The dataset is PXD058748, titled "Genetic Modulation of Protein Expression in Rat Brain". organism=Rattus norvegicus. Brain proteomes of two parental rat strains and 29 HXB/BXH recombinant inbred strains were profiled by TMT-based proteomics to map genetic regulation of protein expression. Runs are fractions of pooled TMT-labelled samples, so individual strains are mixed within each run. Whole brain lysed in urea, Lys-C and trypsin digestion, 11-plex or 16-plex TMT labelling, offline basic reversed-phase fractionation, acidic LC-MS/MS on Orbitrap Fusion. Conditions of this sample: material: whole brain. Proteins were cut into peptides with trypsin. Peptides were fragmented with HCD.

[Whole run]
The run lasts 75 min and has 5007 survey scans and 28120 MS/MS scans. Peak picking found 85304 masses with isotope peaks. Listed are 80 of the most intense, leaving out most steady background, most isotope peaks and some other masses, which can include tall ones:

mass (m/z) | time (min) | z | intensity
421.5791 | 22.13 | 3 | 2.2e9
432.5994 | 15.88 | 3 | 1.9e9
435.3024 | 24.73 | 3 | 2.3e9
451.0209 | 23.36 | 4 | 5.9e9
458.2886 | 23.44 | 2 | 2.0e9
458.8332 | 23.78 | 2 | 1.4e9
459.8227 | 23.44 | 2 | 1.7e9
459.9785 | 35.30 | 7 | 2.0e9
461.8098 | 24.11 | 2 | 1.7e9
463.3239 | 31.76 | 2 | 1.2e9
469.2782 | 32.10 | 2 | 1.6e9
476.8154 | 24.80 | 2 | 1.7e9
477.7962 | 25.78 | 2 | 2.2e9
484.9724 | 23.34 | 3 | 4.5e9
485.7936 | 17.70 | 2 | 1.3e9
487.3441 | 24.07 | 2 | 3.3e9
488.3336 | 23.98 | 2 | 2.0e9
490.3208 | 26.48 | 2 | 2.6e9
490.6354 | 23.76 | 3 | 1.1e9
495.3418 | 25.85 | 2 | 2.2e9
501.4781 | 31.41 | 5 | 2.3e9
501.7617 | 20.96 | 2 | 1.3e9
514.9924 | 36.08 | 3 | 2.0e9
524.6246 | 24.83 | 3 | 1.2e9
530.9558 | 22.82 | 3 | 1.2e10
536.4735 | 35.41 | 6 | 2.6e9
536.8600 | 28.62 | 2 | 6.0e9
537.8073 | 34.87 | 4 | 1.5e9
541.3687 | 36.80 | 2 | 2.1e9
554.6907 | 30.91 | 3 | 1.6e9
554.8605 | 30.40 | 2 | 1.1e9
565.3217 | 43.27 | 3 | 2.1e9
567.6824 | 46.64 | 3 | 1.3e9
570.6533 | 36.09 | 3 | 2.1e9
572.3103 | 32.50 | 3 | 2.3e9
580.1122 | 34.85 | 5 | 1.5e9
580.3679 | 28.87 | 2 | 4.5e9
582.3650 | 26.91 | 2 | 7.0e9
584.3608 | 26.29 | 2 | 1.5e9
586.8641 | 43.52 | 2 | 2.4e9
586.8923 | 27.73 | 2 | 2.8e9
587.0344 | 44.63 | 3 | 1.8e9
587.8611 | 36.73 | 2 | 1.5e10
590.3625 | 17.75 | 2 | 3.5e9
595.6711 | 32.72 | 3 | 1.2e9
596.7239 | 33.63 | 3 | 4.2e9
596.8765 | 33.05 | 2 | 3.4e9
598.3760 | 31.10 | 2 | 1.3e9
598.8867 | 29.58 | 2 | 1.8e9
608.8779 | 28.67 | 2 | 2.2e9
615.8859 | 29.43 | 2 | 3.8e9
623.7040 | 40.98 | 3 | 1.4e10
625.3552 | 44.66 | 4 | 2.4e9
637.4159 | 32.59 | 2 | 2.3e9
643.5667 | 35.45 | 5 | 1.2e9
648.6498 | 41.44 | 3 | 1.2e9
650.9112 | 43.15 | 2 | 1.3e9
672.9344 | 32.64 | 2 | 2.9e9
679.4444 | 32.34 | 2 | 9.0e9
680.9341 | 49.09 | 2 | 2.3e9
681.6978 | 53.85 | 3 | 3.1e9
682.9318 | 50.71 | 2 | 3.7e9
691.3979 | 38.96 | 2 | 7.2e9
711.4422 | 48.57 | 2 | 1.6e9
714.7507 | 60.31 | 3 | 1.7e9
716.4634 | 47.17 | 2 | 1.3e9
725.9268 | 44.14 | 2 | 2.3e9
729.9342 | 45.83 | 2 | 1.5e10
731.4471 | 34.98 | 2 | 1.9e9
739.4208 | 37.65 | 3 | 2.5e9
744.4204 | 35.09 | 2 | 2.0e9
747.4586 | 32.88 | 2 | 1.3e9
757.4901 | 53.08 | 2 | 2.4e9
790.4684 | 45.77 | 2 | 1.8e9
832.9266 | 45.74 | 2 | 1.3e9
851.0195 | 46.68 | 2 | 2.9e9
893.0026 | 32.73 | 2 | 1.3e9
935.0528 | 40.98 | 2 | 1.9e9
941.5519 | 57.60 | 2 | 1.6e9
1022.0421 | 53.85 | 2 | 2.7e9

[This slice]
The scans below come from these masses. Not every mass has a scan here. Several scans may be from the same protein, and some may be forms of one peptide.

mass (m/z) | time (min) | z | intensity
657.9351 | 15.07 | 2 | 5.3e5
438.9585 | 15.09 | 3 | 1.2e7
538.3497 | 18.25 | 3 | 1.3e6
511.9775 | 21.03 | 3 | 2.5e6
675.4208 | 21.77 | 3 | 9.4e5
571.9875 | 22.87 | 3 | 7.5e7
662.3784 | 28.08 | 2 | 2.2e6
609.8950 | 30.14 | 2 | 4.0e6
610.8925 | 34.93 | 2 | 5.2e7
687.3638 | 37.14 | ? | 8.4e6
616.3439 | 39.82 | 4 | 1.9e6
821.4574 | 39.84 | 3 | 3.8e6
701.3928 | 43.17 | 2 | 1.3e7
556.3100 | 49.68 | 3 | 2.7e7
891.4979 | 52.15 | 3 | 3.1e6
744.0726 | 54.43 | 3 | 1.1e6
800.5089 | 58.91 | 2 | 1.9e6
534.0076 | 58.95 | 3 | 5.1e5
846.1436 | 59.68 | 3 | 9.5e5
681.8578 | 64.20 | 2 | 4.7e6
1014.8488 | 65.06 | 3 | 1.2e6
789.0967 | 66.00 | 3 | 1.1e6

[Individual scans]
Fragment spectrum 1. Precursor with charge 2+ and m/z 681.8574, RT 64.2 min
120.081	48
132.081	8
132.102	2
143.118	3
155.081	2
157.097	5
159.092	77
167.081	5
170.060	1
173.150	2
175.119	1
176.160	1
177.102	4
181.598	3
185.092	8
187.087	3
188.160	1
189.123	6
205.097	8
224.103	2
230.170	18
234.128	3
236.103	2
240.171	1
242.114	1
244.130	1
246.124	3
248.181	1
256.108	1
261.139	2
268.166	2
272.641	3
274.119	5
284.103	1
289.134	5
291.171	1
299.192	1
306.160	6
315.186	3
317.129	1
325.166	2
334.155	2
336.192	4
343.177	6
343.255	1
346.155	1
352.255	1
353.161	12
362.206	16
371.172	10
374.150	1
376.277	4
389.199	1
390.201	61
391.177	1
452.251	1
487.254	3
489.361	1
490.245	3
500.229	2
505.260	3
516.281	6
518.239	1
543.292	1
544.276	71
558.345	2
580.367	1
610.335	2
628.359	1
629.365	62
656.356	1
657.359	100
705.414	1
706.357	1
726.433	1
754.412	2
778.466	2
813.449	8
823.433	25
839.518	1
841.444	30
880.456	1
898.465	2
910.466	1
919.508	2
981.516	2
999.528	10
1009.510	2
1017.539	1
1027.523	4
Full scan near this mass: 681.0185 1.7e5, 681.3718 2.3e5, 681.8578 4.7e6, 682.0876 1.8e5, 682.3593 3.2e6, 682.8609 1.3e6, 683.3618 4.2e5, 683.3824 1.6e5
Ions assigned: 132.102 y1 +L | 189.123 y2 +G | 336.192 y3 +F | 706.357 y6 +PSW | 390.201 b1 +[TMT6plex]-C[Carbamidomethyl] | 487.254 b2 +P | 544.276 b3 +G | 657.359 b4 +I | 754.412 b5 +P | 841.444 b6 +S | 1027.523 b7 +W | 823.433 b6-H2O | 1009.510 b7-H2O | 362.206 a1 | 516.281 a3 | 629.365 a4 | 813.449 a6 | 999.528 a7 | 155.081 int. PG | 157.097 int. PS-CO | 167.081 int. PS-H2O | 177.102 int. FG-CO | 185.092 int. PS | 205.097 int. FG | 246.124 int. SW-CO | 256.108 int. SW-H2O | 268.166 int. PGI | 274.119 int. SW | 306.160 int. WF-CO | 334.155 int. WF | 353.161 int. PSW-H2O | 371.172 int. PSW | 391.177 int. WFG | 452.251 int. PGIPS | 518.239 int. PSWF | 120.081 Imm-F | 159.092 Imm-W | 230.170 cleaved tag
Call: [TMT6plex]-C[Carbamidomethyl]PGIPSWFGL
How sure: near certain, 99%
Runners-up: none
Source protein: Large ribosomal subunit protein uL23m (Mrpl23, Q63750)

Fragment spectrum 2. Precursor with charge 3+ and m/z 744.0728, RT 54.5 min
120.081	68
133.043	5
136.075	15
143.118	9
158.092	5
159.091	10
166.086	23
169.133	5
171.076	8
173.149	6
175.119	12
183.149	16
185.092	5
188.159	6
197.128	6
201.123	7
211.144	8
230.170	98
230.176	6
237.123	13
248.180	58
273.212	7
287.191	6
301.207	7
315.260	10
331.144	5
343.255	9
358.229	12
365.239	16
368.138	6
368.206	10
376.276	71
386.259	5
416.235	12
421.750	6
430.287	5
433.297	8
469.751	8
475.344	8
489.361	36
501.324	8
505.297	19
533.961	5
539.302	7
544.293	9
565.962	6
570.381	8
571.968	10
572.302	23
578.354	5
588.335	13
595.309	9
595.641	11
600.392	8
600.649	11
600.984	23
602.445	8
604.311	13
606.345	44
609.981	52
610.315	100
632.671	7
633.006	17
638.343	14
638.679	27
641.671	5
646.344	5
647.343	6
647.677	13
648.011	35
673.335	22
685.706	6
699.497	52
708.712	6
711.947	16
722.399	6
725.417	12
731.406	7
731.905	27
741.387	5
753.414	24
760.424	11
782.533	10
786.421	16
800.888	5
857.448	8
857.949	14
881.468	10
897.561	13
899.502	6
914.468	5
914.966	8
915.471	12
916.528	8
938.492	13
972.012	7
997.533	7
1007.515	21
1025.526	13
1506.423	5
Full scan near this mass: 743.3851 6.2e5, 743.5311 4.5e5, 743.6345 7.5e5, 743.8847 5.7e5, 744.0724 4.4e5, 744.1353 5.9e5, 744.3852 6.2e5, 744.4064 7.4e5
Ions assigned: 376.276 y1 +K[TMT6plex] | 489.361 y2 +L | 602.445 y3 +L | 699.497 y4 +P | 287.191 b1 +[TMT6plex]-G | 358.229 b2 +A | 505.297 b3 +F | 606.345 b4 +T | 753.414 b5 +F | 881.468 b6 +Q | 938.492 b7 +G | 1025.526 b8 +S | 782.533 y5-CH4SO | 897.561 y6-CH4SO | 638.343 y9-NH3++ | 588.335 b4-H2O | 1007.515 b8-H2O | 578.354 a4 | 725.417 a5 | 997.533 a8 | 120.081 Imm-F | 230.170 cleaved tag
Call: [TMT6plex]-GAFTFQGSMIDM[Oxidation]PLLK[TMT6plex]
How sure: likely, 65%
Runners-up: [TMT6plex]-GAFTFQGSM[Oxidation]IDMPLLK[TMT6plex] [long shot, 35%]
Localization is not certain.
Source protein: Citramalyl-CoA lyase, mitochondrial (Clybl, Q5I0K3)

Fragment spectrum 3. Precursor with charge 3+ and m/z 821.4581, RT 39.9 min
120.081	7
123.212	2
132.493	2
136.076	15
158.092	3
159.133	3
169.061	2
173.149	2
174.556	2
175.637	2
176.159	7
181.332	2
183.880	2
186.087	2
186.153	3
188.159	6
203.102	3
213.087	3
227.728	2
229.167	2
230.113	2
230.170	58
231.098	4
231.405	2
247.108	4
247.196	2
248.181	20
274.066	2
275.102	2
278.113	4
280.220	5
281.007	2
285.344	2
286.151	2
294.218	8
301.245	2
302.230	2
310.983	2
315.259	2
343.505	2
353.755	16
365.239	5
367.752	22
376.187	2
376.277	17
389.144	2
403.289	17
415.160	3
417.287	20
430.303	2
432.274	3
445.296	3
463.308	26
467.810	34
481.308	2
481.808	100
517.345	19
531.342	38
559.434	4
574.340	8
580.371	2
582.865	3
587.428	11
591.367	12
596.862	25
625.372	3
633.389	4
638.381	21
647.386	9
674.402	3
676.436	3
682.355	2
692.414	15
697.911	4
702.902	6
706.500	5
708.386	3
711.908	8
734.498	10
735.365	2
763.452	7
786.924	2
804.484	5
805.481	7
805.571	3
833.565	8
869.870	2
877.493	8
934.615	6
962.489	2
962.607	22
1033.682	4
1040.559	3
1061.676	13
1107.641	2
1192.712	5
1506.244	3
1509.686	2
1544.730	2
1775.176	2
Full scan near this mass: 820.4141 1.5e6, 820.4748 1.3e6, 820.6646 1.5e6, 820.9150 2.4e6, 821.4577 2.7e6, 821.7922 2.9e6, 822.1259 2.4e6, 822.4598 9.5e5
Ions assigned: 376.277 y1 +K[TMT6plex] | 463.308 y2 +S | 591.367 y3 +Q | 692.414 y4 +T | 763.452 y5 +A | 877.493 y6 +N | 1040.559 y7 +Y | 587.428 b1 +[TMT6plex]-K[TMT6plex] | 294.218 b1++ | 734.498 b2 +F | 367.752 b2++ | 833.565 b3 +V | 417.287 b3++ | 962.607 b4 +E | 481.808 b4++ | 1061.676 b5 +V | 531.342 b5++ | 1192.712 b6 +M | 596.862 b6++ | 647.386 b7++ +T | 711.908 b8++ +E | 445.296 y2-H2O | 574.340 y3-NH3 | 674.402 y4-H2O | 638.381 b7-H2O++ | 702.902 b8-H2O++ | 559.434 a1 | 706.500 a2 | 805.571 a3 | 934.615 a4 | 1033.682 a5 | 158.092 int. NA-CO | 186.087 int. NA | 203.102 int. TE-CO | 213.087 int. TE-H2O | 230.113 int. TQ | 231.098 int. TE | 278.113 int. YN | 376.187 int. FVE | 120.081 Imm-F | 136.076 Imm-Y | 230.170 cleaved tag
Call: [TMT6plex]-K[TMT6plex]FVEVMTEYNATQSK[TMT6plex]
How sure: near certain, 99%
Runners-up: none
Source protein: Syntaxin-1B (Stx1b, P61265)

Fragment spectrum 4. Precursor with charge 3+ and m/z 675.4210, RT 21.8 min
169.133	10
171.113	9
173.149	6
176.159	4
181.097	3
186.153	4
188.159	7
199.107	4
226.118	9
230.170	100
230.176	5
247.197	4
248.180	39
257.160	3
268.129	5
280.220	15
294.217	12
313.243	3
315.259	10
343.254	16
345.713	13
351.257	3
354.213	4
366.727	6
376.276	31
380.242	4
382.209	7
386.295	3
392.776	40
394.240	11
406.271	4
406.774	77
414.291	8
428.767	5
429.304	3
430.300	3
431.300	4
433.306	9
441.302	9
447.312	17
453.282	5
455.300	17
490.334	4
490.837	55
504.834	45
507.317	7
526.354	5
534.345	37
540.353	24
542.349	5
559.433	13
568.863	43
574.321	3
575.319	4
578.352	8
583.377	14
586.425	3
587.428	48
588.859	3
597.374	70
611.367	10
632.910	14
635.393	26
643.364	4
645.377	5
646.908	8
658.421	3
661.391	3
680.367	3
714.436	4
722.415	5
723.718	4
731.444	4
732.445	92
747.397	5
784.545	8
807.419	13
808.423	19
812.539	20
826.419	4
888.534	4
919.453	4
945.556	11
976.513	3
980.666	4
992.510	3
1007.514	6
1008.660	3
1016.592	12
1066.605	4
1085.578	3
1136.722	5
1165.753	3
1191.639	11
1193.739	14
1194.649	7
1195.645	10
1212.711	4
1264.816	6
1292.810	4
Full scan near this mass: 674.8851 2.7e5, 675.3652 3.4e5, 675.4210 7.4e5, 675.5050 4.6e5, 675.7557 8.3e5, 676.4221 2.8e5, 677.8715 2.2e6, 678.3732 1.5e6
Ions assigned: 376.276 y1 +K[TMT6plex] | 447.312 y2 +A | 534.345 y3 +S | 635.393 y4 +T | 732.445 y5 +P | 366.727 y5++ | 888.534 y7 +GV | 945.556 y8 +G | 1016.592 y9 +A | 1212.711 y11 +PV | 587.428 b1 +[TMT6plex]-K[TMT6plex] | 294.217 b1++ | 812.539 b3 +PQ | 406.774 b3++ | 455.300 b4++ +P | 1008.660 b5 +V | 504.834 b5++ | 540.353 b6++ +A | 1136.722 b7 +G | 568.863 b7++ | 1193.739 b8 +G | 597.374 b8++ | 1292.810 b9 +V | 646.908 b9++ | 429.304 y2-H2O | 714.436 y5-H2O | 588.859 b8-NH3++ | 559.433 a1 | 784.545 a3 | 980.666 a5 | 1165.753 a8 | 1264.816 a9 | 171.113 int. VA | 181.097 int. PT-H2O | 199.107 int. PT | 226.118 int. PQ | 382.209 int. PVAGG | 230.170 cleaved tag
Call: [TMT6plex]-K[TMT6plex]PQPVAGGVPTSAK[TMT6plex]
How sure: near certain, 99%
Runners-up: none
Source protein: Alpha-2B adrenergic receptor (Adra2b, P19328)

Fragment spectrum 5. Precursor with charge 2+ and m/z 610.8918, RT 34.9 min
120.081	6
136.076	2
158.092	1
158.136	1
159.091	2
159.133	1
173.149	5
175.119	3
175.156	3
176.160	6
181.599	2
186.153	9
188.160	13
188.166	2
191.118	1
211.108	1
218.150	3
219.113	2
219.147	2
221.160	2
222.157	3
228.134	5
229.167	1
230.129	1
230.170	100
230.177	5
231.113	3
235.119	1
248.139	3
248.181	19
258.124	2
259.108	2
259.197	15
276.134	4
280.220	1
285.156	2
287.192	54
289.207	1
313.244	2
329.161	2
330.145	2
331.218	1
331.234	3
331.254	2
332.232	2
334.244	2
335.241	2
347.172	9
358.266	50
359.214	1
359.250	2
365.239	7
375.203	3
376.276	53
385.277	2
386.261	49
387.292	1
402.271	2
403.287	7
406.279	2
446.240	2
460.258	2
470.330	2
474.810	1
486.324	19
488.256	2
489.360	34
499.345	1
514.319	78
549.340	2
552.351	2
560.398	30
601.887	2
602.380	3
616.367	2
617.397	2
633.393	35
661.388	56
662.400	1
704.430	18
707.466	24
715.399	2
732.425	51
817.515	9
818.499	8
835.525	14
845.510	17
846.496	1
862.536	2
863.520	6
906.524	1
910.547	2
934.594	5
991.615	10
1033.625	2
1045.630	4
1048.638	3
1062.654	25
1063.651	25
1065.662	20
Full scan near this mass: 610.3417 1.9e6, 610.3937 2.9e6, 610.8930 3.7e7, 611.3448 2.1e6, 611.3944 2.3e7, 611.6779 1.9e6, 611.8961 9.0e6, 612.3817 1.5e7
Ions assigned: 376.276 y1 +K[TMT6plex] | 489.360 y2 +L | 560.398 y3 +A | 707.466 y4 +F | 835.525 y5 +Q | 934.594 y6 +V | 287.192 b1 +[TMT6plex]-G | 386.261 b2 +V | 514.319 b3 +Q | 661.388 b4 +F | 732.425 b5 +A | 845.510 b6 +L | 359.250 y1-NH3 | 818.499 y5-NH3 | 715.399 b5-NH3 | 259.197 a1 | 358.266 a2 | 486.324 a3 | 633.393 a4 | 704.430 a5 | 817.515 a6 | 601.887 parent-H2O++ | 602.380 parent-NH3++ | 191.118 int. FA-CO | 219.113 int. FA | 228.134 int. VQ | 248.139 int. QF-CO | 276.134 int. QF | 347.172 int. QFA | 375.203 int. VQF | 446.240 int. VQFA | 460.258 int. QFAL | 120.081 Imm-F | 230.170 cleaved tag
Call: [TMT6plex]-GVQFALK[TMT6plex]
How sure: near certain, 99%
Runners-up: none
Source protein: Phosphatidylglycerophosphatase and protein-tyrosine phosphatase 1 (Ptpmt1, P0C089)

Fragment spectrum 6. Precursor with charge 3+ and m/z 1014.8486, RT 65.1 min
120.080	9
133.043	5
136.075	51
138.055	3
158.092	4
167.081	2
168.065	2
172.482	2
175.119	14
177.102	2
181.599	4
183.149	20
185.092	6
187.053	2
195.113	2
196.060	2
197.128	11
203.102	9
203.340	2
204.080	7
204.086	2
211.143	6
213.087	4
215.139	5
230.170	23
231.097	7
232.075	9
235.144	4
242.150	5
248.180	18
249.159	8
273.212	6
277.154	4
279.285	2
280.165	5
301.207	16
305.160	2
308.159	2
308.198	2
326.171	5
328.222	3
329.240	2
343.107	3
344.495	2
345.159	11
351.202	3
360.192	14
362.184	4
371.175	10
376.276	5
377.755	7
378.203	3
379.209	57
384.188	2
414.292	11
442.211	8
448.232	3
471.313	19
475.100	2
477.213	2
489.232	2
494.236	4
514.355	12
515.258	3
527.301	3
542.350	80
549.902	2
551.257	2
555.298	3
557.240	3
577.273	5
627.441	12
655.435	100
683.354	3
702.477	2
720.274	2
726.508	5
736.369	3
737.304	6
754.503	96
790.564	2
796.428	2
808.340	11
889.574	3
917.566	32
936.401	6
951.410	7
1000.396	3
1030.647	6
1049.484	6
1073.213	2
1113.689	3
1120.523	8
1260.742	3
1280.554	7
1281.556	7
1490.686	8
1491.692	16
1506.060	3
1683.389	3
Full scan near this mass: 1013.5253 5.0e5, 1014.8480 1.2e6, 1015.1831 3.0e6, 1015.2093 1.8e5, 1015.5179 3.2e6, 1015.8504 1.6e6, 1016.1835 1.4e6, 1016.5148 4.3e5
Ions assigned: 175.119 y1 +R | 379.209 y3 +GF | 494.236 y4 +D | 1000.396 y8 | 557.240 y9++ +L | 301.207 b1 +[TMT6plex]-A | 414.292 b2 +L | 471.313 b3 +G | 542.350 b4 +A | 655.435 b5 +I | 754.503 b6 +V | 917.566 b7 +Y | 1030.647 b8 +I | 1260.742 b10 +TE | 158.092 y1-NH3 | 305.160 y2-NH3 | 362.184 y3-NH3 | 477.213 y4-NH3 | 577.273 y5-CH4SO | 737.304 y6-CH4SO | 808.340 y7-CH4SO | 936.401 y8-CH4SO | 1049.484 y9-CH4SO | 1120.523 y10-CH4SO | 1280.554 y11-CH4SO | 1490.686 y13-CH4SO | 1113.689 b9-H2O | 273.212 a1 | 514.355 a4 | 627.441 a5 | 726.508 a6 | 889.574 a7 | 183.149 int. PI-CO | 185.092 int. DP-CO | 197.128 int. IT-H2O | 203.102 int. TE-CO | 204.080 int. C[Carbamidomethyl]A-CO | 211.143 int. PI | 213.087 int. DP | 215.139 int. IT | 231.097 int. TE | 232.075 int. C[Carbamidomethyl]A | 242.150 int. LQ | 249.159 int. YI-CO | 277.154 int. YI | 326.171 int. IDP | 345.159 int. IC[Carbamidomethyl]A | 360.192 int. YIT-H2O | 371.175 int. PIC[Carbamidomethyl] | 378.203 int. YIT | 442.211 int. PIC[Carbamidomethyl]A | 555.298 int. PIC[Carbamidomethyl]AL | 683.354 int. PIC[Carbamidomethyl]ALQ | 120.080 Imm-F | 133.043 Imm-C(cam) | 136.075 Imm-Y | 230.170 cleaved tag | 1281.556 y11-CH4SO M+1
Call: [TMT6plex]-ALGAIVYITEIDPIC[Carbamidomethyl]ALQAC[Carbamidomethyl]M[Oxidation]DGFR
How sure: near certain, 99%
Runners-up: none
Source protein: S-adenosylhomocysteine hydrolase-like protein 1 (Ahcyl1, B5DFN2)

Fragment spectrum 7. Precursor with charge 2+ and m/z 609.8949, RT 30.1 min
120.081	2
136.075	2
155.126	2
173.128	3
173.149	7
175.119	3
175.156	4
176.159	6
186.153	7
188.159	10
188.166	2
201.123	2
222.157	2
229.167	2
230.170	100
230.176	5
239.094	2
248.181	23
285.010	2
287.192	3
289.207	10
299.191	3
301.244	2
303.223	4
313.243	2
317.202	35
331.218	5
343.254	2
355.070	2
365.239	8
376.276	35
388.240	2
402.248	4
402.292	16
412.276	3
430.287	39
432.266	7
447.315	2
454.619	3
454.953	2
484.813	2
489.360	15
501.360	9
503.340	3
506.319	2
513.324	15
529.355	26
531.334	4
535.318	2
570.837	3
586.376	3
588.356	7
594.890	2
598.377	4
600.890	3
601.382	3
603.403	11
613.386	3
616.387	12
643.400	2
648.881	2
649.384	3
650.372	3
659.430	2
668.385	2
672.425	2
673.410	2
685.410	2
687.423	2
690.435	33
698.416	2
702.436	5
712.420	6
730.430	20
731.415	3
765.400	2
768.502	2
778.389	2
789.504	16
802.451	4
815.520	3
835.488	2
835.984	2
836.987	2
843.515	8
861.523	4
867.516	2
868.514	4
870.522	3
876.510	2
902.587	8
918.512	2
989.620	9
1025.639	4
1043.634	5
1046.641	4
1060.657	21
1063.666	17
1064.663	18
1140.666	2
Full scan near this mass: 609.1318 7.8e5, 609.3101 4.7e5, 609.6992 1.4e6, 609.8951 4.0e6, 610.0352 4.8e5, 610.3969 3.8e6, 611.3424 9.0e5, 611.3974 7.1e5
Ions assigned: 376.276 y1 +K[TMT6plex] | 489.360 y2 +L | 603.403 y3 +N | 690.435 y4 +S | 789.504 y5 +V | 902.587 y6 +L | 317.202 b1 +[TMT6plex]-S | 430.287 b2 +L | 529.355 b3 +V | 616.387 b4 +S | 730.430 b5 +N | 843.515 b6 +L | 586.376 y3-NH3 | 672.425 y4-H2O | 673.410 y4-NH3 | 412.276 b2-H2O | 598.377 b4-H2O | 712.420 b5-H2O | 289.207 a1 | 402.292 a2 | 501.360 a3 | 702.436 a5 | 815.520 a6 | 600.890 parent-H2O++ | 601.382 parent-NH3++ | 230.170 cleaved tag
Call: [TMT6plex]-SLVSNLK[TMT6plex]
How sure: near certain, 99%
Runners-up: none
Source protein: Interferon-induced protein 35 (Ifi35, F7FJL7)

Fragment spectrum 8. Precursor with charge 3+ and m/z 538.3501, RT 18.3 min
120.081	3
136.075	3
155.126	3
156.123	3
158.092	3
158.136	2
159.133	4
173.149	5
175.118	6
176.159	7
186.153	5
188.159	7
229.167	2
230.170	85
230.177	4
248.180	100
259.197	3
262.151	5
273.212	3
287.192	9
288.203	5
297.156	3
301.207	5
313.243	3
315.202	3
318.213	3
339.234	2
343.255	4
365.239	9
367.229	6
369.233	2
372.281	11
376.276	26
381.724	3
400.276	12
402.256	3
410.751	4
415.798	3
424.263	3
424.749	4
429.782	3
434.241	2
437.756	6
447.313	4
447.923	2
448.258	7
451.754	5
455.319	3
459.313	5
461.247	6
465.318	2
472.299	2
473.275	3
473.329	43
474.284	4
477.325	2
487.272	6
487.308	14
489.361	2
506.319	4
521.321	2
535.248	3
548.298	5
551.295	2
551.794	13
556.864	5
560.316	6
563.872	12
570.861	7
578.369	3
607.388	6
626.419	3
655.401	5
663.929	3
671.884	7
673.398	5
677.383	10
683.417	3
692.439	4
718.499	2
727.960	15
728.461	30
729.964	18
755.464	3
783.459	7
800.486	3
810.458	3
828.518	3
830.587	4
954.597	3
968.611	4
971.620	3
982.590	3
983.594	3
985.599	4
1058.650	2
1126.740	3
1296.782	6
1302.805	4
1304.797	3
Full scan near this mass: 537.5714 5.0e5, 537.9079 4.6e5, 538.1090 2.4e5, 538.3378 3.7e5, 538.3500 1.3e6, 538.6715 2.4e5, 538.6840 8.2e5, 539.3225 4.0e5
Ions assigned: 376.276 y1 +K[TMT6plex] | 473.329 y2 +P | 830.587 y3 +K[TMT6plex] | 415.798 y3++ | 1126.740 y6 +PAQ | 563.872 y6++ | 607.388 y7++ +S | 663.929 y8++ +L | 287.192 b1 +[TMT6plex]-G | 400.276 b2 +L | 487.308 b3 +S | 655.401 b5 +PA | 783.459 b6 +Q | 570.861 b7++ +K[TMT6plex] | 455.319 y2-H2O | 259.197 a1 | 372.281 a2 | 459.313 a3 | 755.464 a6 | 297.156 int. PAQ | 230.170 cleaved tag
Call: [TMT6plex]-GLSPAQK[TMT6plex]PK[TMT6plex]
How sure: near certain, 99%
Runners-up: none
Source protein: Zinc finger protein 638 (Zfp638, A0ABK0LYF2)

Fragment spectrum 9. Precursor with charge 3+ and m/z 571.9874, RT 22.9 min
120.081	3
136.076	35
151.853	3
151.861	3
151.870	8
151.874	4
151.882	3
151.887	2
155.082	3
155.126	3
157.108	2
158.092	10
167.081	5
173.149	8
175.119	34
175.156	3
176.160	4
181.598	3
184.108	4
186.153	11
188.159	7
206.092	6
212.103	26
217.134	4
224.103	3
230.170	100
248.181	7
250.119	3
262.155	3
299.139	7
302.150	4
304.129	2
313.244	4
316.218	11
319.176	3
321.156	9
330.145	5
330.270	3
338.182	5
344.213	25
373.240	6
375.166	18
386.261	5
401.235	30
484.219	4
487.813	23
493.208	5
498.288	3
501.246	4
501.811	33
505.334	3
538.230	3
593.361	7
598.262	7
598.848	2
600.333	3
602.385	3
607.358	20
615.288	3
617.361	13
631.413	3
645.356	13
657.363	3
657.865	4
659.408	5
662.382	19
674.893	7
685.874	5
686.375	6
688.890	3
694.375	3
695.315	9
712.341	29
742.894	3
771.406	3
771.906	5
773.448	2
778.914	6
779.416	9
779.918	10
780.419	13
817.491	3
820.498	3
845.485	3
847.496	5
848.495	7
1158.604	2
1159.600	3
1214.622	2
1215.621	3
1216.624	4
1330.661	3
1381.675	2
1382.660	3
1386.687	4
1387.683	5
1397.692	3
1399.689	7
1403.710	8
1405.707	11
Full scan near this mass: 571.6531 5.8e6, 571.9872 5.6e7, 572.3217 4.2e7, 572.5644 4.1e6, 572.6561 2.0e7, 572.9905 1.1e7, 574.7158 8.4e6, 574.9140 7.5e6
Ions assigned: 175.119 y1 +R | 338.182 y2 +Y | 501.246 y3 +Y | 615.288 y4 +N | 712.341 y5 +P | 657.363 y8++ +PFK[TMT6plex] | 685.874 y9++ +G | 344.213 b1 +[TMT6plex]-N | 401.235 b2 +G | 498.288 b3 +P | 645.356 b4 +F | 501.811 b5++ +K[TMT6plex] | 607.358 b7++ +PN | 688.890 b8++ +Y | 157.108 y1-H2O | 158.092 y1-NH3 | 321.156 y2-NH3 | 484.219 y3-NH3 | 598.262 y4-NH3 | 695.315 y5-NH3 | 598.848 b7-NH3++ | 316.218 a1 | 373.240 a2 | 617.361 a4 | 302.150 int. GPF | 375.166 int. PNY | 538.230 int. PNYY | 602.385 int. PFK[TMT6plex] | 659.408 int. GPFK[TMT6plex] | 120.081 Imm-F | 136.076 Imm-Y | 230.170 cleaved tag | 657.865 y8++ M+1 | 686.375 y9++ M+1
Call: [TMT6plex]-NGPFK[TMT6plex]PNYYR
How sure: near certain, 99%
Runners-up: none
Source protein: S-adenosylhomocysteine hydrolase-like protein 1 (Ahcyl1, B5DFN2)

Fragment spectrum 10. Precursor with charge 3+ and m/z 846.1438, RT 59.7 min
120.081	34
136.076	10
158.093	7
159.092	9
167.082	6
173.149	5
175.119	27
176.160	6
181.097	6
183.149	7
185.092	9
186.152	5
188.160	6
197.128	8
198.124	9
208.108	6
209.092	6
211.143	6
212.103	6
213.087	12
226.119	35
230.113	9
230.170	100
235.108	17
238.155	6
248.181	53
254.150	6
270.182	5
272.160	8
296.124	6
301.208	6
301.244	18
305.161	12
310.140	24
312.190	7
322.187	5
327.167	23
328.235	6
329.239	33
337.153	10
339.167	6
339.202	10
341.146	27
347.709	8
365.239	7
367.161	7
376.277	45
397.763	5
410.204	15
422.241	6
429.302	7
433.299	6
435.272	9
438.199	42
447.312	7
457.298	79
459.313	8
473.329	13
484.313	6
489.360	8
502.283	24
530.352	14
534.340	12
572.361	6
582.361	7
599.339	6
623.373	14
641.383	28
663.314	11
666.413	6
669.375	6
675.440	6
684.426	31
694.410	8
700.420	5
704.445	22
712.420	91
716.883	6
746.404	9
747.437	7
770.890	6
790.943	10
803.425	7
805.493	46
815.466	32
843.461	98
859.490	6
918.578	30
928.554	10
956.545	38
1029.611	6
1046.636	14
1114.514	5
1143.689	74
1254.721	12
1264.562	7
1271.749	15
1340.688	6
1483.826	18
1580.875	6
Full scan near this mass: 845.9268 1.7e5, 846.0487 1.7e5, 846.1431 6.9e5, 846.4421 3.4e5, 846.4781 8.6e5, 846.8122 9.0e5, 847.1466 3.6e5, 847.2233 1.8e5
Ions assigned: 175.119 y1 +R | 322.187 y2 +F | 435.272 y3 +L | 534.340 y4 +V | 704.445 y6 +GL | 805.493 y7 +T | 918.578 y8 +I | 1046.636 y9 +Q | 1143.689 y10 +P | 1271.749 y11 +Q | 1483.826 y13 +PD | 1580.875 y14 +P | 790.943 y14++ | 329.239 b1 +[TMT6plex]-V | 457.298 b2 +Q | 641.383 b4 +PS | 712.420 b5 +A | 843.461 b6 +M | 956.545 b7 +L | 158.093 y1-NH3 | 305.161 y2-NH3 | 1029.611 y9-NH3 | 1254.721 y11-NH3 | 623.373 b4-H2O | 694.410 b5-H2O | 301.244 a1 | 429.302 a2 | 684.426 a5 | 815.466 a6 | 928.554 a7 | 167.082 int. PS-H2O | 183.149 int. LP-CO | 185.092 int. PS | 198.124 int. QP-CO | 211.143 int. LP | 213.087 int. PD | 226.119 int. QP | 254.150 int. ITG-H2O | 270.182 int. GLV | 272.160 int. ITG | 310.140 int. PPD | 339.202 int. PQI | 341.146 int. PDQ | 438.199 int. PPDQ | 663.314 int. PPDQPQ | 120.081 Imm-F | 230.170 cleaved tag
Call: [TMT6plex]-VQPSAMLPPDQPQITGLVLFR
How sure: near certain, 99%
Runners-up: none
Source protein: Extracellular superoxide dismutase [Cu-Zn] (Sod3, Q08420)

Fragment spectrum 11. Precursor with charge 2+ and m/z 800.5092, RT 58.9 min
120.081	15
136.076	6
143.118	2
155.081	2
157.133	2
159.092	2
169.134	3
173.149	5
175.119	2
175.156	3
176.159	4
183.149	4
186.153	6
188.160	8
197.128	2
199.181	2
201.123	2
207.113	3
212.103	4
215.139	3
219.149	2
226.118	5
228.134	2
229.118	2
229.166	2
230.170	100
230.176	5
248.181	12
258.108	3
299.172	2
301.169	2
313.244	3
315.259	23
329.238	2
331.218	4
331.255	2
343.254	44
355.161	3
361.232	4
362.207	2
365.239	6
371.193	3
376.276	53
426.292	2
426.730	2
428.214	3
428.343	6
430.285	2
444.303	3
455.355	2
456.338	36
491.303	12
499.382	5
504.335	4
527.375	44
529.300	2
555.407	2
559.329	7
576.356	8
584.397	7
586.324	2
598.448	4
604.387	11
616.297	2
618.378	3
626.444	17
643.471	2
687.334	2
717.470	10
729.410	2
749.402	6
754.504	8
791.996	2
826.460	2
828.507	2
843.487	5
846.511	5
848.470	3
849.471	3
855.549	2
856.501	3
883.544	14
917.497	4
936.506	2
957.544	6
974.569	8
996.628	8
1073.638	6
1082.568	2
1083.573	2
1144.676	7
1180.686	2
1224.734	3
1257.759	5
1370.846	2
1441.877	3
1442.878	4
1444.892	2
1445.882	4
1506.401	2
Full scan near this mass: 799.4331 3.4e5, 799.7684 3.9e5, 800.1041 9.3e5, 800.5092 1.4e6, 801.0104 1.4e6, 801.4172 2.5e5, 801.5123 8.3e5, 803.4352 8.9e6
Ions assigned: 376.276 y1 +K[TMT6plex] | 491.303 y2 +D | 604.387 y3 +L | 717.470 y4 +L | 846.511 y5 +E | 974.569 y6 +Q | 1073.638 y7 +V | 1144.676 y8 +A | 1257.759 y9 +L | 343.254 b1 +[TMT6plex]-L | 456.338 b2 +L | 527.375 b3 +A | 626.444 b4 +V | 754.504 b5 +Q | 883.544 b6 +E | 996.628 b7 +L | 1224.734 b9 +LD | 828.507 y5-H2O | 957.544 y6-NH3 | 315.259 a1 | 428.343 a2 | 499.382 a3 | 598.448 a4 | 855.549 a6 | 791.996 parent-NH3++ | 201.123 int. LD-CO | 228.134 int. VQ | 229.118 int. LD | 258.108 int. QE | 299.172 int. AVQ | 371.193 int. QEL | 428.214 int. AVQE | 230.170 cleaved tag
Call: [TMT6plex]-LLAVQELLDK[TMT6plex]
How sure: near certain, 99%
Runners-up: none
Source protein: Endonuclease/exonuclease/phosphatase family domain-containing protein 1 (Eepd1, Q5XI74)

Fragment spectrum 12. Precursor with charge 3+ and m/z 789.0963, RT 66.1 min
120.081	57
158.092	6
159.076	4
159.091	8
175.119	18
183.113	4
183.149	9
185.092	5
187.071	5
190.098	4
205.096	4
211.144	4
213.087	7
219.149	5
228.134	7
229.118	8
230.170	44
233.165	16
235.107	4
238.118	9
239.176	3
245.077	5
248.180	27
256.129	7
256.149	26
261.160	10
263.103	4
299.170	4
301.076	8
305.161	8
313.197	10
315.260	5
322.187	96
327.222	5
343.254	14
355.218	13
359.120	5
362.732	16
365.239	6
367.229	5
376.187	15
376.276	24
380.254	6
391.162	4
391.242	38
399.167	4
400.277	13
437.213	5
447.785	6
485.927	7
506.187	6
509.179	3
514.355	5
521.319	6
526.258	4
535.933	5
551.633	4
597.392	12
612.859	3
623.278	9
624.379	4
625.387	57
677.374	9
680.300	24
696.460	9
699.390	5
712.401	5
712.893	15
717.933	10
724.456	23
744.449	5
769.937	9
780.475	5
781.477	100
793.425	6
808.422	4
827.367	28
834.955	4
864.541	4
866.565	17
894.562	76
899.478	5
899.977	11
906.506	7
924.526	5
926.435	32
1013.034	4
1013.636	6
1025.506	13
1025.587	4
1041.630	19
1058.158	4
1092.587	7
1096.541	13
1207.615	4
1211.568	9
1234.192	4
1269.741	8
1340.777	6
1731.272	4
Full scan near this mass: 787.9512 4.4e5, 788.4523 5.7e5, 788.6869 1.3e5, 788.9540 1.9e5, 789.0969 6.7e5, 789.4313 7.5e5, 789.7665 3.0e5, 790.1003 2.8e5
Ions assigned: 175.119 y1 +R | 322.187 y2 +F | 437.213 y3 +D | 623.278 y5 +GE | 680.300 y6 +G | 827.367 y7 +F | 926.435 y8 +V | 1025.506 y9 +V | 1096.541 y10 +A | 1211.568 y11 +D | 343.254 b1 +[TMT6plex]-I | 400.277 b2 +G | 625.387 b4 +PQ | 724.456 b5 +V | 781.477 b6 +G | 894.562 b7 +L | 1041.630 b8 +F | 1269.741 b10 +LD | 1340.777 b11 +A | 158.092 y1-NH3 | 305.161 y2-NH3 | 315.260 a1 | 597.392 a4 | 696.460 a5 | 866.565 a7 | 1013.636 a8 | 159.076 int. DA-CO | 187.071 int. DA | 205.096 int. FG | 228.134 int. QV | 229.118 int. LD | 233.165 int. LF-CO | 235.107 int. DF-CO | 245.077 int. ED | 261.160 int. LF | 263.103 int. DF | 359.120 int. GGED | 376.187 int. FLD | 391.162 int. FGGE | 120.081 Imm-F | 230.170 cleaved tag
Call: [TMT6plex]-IGPQVGLFLDAVVFGGEDFR
How sure: near certain, 99%
Runners-up: none
Source protein: Citramalyl-CoA lyase, mitochondrial (Clybl, Q5I0K3)

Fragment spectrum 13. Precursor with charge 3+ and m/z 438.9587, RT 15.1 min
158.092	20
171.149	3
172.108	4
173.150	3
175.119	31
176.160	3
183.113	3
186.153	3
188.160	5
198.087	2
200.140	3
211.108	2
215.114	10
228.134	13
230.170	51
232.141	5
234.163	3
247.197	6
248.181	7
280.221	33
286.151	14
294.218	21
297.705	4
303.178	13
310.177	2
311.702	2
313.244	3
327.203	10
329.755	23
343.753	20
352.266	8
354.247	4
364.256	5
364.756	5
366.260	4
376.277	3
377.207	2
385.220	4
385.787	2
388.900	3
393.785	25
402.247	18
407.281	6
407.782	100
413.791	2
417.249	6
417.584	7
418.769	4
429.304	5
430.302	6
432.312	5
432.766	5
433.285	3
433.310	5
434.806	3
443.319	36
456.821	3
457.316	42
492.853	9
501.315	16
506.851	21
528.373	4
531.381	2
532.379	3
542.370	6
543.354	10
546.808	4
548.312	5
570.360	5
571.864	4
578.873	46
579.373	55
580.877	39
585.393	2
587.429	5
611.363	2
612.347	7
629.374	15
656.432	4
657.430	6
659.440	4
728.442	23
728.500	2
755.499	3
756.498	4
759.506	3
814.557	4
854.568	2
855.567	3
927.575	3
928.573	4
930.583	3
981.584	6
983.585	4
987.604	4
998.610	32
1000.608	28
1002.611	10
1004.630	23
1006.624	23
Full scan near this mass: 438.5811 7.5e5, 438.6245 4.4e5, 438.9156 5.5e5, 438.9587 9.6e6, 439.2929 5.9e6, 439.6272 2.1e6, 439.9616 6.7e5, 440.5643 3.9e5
Ions assigned: 175.119 y1 +R | 232.141 y2 +G | 303.178 y3 +A | 402.247 y4 +V | 501.315 y5 +V | 629.374 y6 +Q | 728.442 y7 +V | 587.429 b1 +[TMT6plex]-K[TMT6plex] | 294.218 b1++ | 343.753 b2++ +V | 814.557 b3 +Q | 407.782 b3++ | 457.316 b4++ +V | 506.851 b5++ +V | 542.370 b6++ +A | 158.092 y1-NH3 | 215.114 y2-NH3 | 286.151 y3-NH3 | 385.220 y4-NH3 | 612.347 y6-NH3 | 433.285 parent-NH3+++ | 228.134 int. VAG | 327.203 int. VQV | 230.170 cleaved tag
Call: [TMT6plex]-K[TMT6plex]VQVVAGR
How sure: near certain, 99%
Runners-up: none
Source protein: Transmembrane prolyl 4-hydroxylase (P4htm, A6I372)

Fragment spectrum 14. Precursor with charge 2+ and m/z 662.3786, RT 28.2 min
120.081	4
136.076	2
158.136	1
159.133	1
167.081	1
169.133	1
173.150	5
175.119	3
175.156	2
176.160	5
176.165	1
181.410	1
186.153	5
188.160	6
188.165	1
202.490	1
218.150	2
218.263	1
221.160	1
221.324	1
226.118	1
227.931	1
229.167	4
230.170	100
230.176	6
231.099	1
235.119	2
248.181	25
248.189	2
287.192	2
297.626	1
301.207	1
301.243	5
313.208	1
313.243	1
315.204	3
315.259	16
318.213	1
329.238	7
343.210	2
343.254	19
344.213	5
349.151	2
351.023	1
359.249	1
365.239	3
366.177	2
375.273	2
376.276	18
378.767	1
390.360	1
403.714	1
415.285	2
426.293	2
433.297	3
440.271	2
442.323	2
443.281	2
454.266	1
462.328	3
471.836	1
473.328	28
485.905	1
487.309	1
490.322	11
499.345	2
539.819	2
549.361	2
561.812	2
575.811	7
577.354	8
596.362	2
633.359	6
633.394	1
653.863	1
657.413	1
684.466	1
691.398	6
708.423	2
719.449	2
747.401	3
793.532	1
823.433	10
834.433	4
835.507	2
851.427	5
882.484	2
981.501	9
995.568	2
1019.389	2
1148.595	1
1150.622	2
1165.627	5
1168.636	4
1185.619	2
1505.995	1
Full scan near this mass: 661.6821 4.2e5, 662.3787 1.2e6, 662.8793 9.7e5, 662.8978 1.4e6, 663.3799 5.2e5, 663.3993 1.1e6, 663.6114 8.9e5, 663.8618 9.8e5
Ions assigned: 376.276 y1 +K[TMT6plex] | 473.328 y2 +P | 633.359 y3 +C[Carbamidomethyl] | 747.401 y4 +N | 834.433 y5 +S | 981.501 y6 +F | 343.254 b1 +[TMT6plex]-I | 490.322 b2 +F | 577.354 b3 +S | 691.398 b4 +N | 851.427 b5 +C[Carbamidomethyl] | 359.249 y1-NH3 | 315.259 a1 | 462.328 a2 | 549.361 a3 | 823.433 a5 | 653.863 parent-NH3++ | 349.151 int. FSN | 120.081 Imm-F | 230.170 cleaved tag
Call: [TMT6plex]-IFSNC[Carbamidomethyl]PK[TMT6plex]
How sure: near certain, 99%
Runners-up: none
Source protein: Serine/threonine-protein kinase A-Raf (Araf, P14056)

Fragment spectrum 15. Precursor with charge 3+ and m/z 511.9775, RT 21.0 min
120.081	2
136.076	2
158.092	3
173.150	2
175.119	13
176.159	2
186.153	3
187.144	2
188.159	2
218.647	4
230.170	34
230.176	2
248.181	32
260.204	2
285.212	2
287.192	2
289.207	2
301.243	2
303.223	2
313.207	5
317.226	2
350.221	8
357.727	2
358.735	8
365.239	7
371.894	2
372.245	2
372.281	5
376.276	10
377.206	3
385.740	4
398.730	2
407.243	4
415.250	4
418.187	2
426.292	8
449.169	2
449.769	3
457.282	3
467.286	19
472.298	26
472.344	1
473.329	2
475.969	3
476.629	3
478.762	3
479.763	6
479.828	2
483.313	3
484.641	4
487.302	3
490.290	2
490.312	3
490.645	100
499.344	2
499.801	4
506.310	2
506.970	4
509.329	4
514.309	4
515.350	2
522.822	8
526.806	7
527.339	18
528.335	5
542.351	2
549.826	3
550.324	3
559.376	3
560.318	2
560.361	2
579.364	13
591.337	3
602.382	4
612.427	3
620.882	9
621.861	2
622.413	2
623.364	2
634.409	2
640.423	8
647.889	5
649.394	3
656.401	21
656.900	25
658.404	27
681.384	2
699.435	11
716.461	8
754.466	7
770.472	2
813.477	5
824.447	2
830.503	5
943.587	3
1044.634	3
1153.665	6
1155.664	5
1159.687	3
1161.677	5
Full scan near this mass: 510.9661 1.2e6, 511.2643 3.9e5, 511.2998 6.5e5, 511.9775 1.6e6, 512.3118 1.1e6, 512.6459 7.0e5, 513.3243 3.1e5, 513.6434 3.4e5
Ions assigned: 175.119 y1 +R | 716.461 y4 +PSK[TMT6plex] | 358.735 y4++ | 830.503 y5 +N | 943.587 y6 +I | 472.298 y6++ | 1044.634 y7 +T | 522.822 y7++ | 579.364 y8++ +L | 377.206 b1 +[TMT6plex]-M[Oxidation] | 490.290 b2 +L | 591.337 b3 +T | 158.092 y1-NH3 | 515.350 y2-NH3 | 602.382 y3-NH3 | 699.435 y4-NH3 | 350.221 y4-NH3++ | 813.477 y5-NH3 | 407.243 y5-NH3++ | 514.309 y7-NH3++ | 426.292 b2-CH4SO | 527.339 b3-CH4SO | 640.423 b4-CH4SO | 754.466 b5-CH4SO | 490.645 parent-CH4SO+++ | 542.351 int. PSK[TMT6plex] | 230.170 cleaved tag
Call: [TMT6plex]-M[Oxidation]LTINPSK[TMT6plex]R
How sure: near certain, 99%
Runners-up: none
Source protein: Calcium/calmodulin-dependent protein kinase type II subunit alpha (Camk2a, P11275)

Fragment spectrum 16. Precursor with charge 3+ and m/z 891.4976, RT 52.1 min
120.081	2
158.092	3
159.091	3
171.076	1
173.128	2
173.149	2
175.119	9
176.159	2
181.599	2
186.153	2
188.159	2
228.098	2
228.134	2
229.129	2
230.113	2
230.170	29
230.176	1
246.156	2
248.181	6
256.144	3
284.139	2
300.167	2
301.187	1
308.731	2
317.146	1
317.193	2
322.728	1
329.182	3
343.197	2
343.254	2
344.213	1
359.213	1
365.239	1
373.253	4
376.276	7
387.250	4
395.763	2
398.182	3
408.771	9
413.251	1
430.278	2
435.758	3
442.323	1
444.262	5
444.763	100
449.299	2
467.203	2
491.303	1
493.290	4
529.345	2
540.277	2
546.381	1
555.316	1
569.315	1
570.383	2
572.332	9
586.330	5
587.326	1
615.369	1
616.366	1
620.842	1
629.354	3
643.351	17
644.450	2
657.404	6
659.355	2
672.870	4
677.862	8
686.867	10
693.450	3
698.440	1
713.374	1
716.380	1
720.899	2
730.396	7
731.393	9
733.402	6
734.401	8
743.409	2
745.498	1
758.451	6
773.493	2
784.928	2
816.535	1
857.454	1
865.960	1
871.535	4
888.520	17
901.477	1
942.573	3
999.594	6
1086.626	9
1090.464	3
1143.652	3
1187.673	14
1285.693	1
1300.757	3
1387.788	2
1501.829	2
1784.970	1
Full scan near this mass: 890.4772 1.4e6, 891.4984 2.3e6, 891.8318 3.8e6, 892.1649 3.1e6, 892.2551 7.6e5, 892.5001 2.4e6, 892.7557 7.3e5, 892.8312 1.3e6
Ions assigned: 175.119 y1 +R | 246.156 y2 +A | 317.193 y3 +A | 430.278 y4 +L | 529.345 y5 +V | 657.404 y7 +GA | 758.451 y8 +T | 871.535 y9 +L | 942.573 y10 +A | 999.594 y11 +G | 1086.626 y12 +S | 1187.673 y13 +T | 1300.757 y14 +I | 1387.788 y15 +S | 1501.829 y16 +N | 1784.970 y18 +PW | 644.450 b2 +[TMT6plex]-GK[TMT6plex] | 322.728 b2++ | 773.493 b3 +E | 387.250 b3++ | 888.520 b4 +D | 444.763 b4++ | 493.290 b5++ +P | 586.330 b6++ +W | 1285.693 b7 +N | 643.351 b7++ | 686.867 b8++ +S | 743.409 b9++ +I | 865.960 b12++ +TSG | 901.477 b13++ +A | 158.092 y1-NH3 | 229.129 y2-NH3 | 300.167 y3-NH3 | 413.251 y4-NH3 | 435.758 b4-H2O++ | 677.862 b8-H2O++ | 734.401 b9-H2O++ | 784.928 b10-H2O++ | 857.454 b12-NH3++ | 745.498 a3 | 228.134 int. GAV | 230.113 int. TGA | 256.144 int. PW-CO | 284.139 int. PW | 317.146 int. TSGA | 329.182 int. SGAL | 343.197 int. GALT | 398.182 int. PWN | 159.091 Imm-W | 230.170 cleaved tag
Call: [TMT6plex]-GK[TMT6plex]EDPWNSITSGALTGAVLAAR
How sure: near certain, 99%
Runners-up: none
Source protein: Translocase of inner mitochondrial membrane 17b (Timm17b, A0A8J8XD91)

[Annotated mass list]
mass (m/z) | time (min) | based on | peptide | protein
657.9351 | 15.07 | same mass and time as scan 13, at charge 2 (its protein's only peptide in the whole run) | [TMT6plex]-K[TMT6plex]VQVVAGR | P4htm (rests on one peptide)
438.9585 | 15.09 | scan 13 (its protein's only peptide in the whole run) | [TMT6plex]-K[TMT6plex]VQVVAGR | P4htm (rests on one peptide)
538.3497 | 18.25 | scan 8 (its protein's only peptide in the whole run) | [TMT6plex]-GLSPAQK[TMT6plex]PK[TMT6plex] | Zfp638 (rests on one peptide)
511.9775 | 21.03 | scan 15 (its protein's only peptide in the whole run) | [TMT6plex]-M[Oxidation]LTINPSK[TMT6plex]R | Camk2a (rests on one peptide)
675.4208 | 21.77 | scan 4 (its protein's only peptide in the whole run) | [TMT6plex]-K[TMT6plex]PQPVAGGVPTSAK[TMT6plex] | Adra2b (rests on one peptide)
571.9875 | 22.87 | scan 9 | [TMT6plex]-NGPFK[TMT6plex]PNYYR | Ahcyl1
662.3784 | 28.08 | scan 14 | [TMT6plex]-IFSNC[Carbamidomethyl]PK[TMT6plex] | Araf
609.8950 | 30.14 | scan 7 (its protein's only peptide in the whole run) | [TMT6plex]-SLVSNLK[TMT6plex] | Ifi35 (rests on one peptide)
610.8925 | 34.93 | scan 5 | [TMT6plex]-GVQFALK[TMT6plex] | Ptpmt1
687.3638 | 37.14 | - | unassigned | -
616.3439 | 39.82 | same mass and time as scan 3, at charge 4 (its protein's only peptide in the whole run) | [TMT6plex]-K[TMT6plex]FVEVMTEYNATQSK[TMT6plex] | Stx1b (rests on one peptide)
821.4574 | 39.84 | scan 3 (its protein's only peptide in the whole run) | [TMT6plex]-K[TMT6plex]FVEVMTEYNATQSK[TMT6plex] | Stx1b (rests on one peptide)
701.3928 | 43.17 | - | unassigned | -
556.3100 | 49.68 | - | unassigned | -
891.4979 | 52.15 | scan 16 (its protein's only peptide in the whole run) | [TMT6plex]-GK[TMT6plex]EDPWNSITSGALTGAVLAAR | Timm17b (rests on one peptide)
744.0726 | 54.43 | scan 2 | [TMT6plex]-GAFTFQGSMIDM[Oxidation]PLLK[TMT6plex] (site uncertain) | Clybl
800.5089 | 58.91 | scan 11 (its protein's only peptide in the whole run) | [TMT6plex]-LLAVQELLDK[TMT6plex] | Eepd1 (rests on one peptide)
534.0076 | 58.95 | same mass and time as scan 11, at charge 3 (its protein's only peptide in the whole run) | [TMT6plex]-LLAVQELLDK[TMT6plex] | Eepd1 (rests on one peptide)
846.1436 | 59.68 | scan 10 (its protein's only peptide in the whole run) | [TMT6plex]-VQPSAMLPPDQPQITGLVLFR | Sod3 (rests on one peptide)
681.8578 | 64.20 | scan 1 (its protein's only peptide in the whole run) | [TMT6plex]-C[Carbamidomethyl]PGIPSWFGL | Mrpl23 (rests on one peptide)
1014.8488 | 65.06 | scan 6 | [TMT6plex]-ALGAIVYITEIDPIC[Carbamidomethyl]ALQAC[Carbamidomethyl]M[Oxidation]DGFR | Ahcyl1
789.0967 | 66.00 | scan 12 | [TMT6plex]-IGPQVGLFLDAVVFGGEDFR | Clybl

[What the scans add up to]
- Scans 2 and 12: 2 peptides of Citramalyl-CoA lyase, mitochondrial (Clybl, Q5I0K3). These scans cover residues 187-206 and 308-323 of its 338 residues.
- Scans 6 and 9: 2 peptides of S-adenosylhomocysteine hydrolase-like protein 1 (Ahcyl1, B5DFN2). These scans cover residues 285-309 and 473-482 of its 483 residues.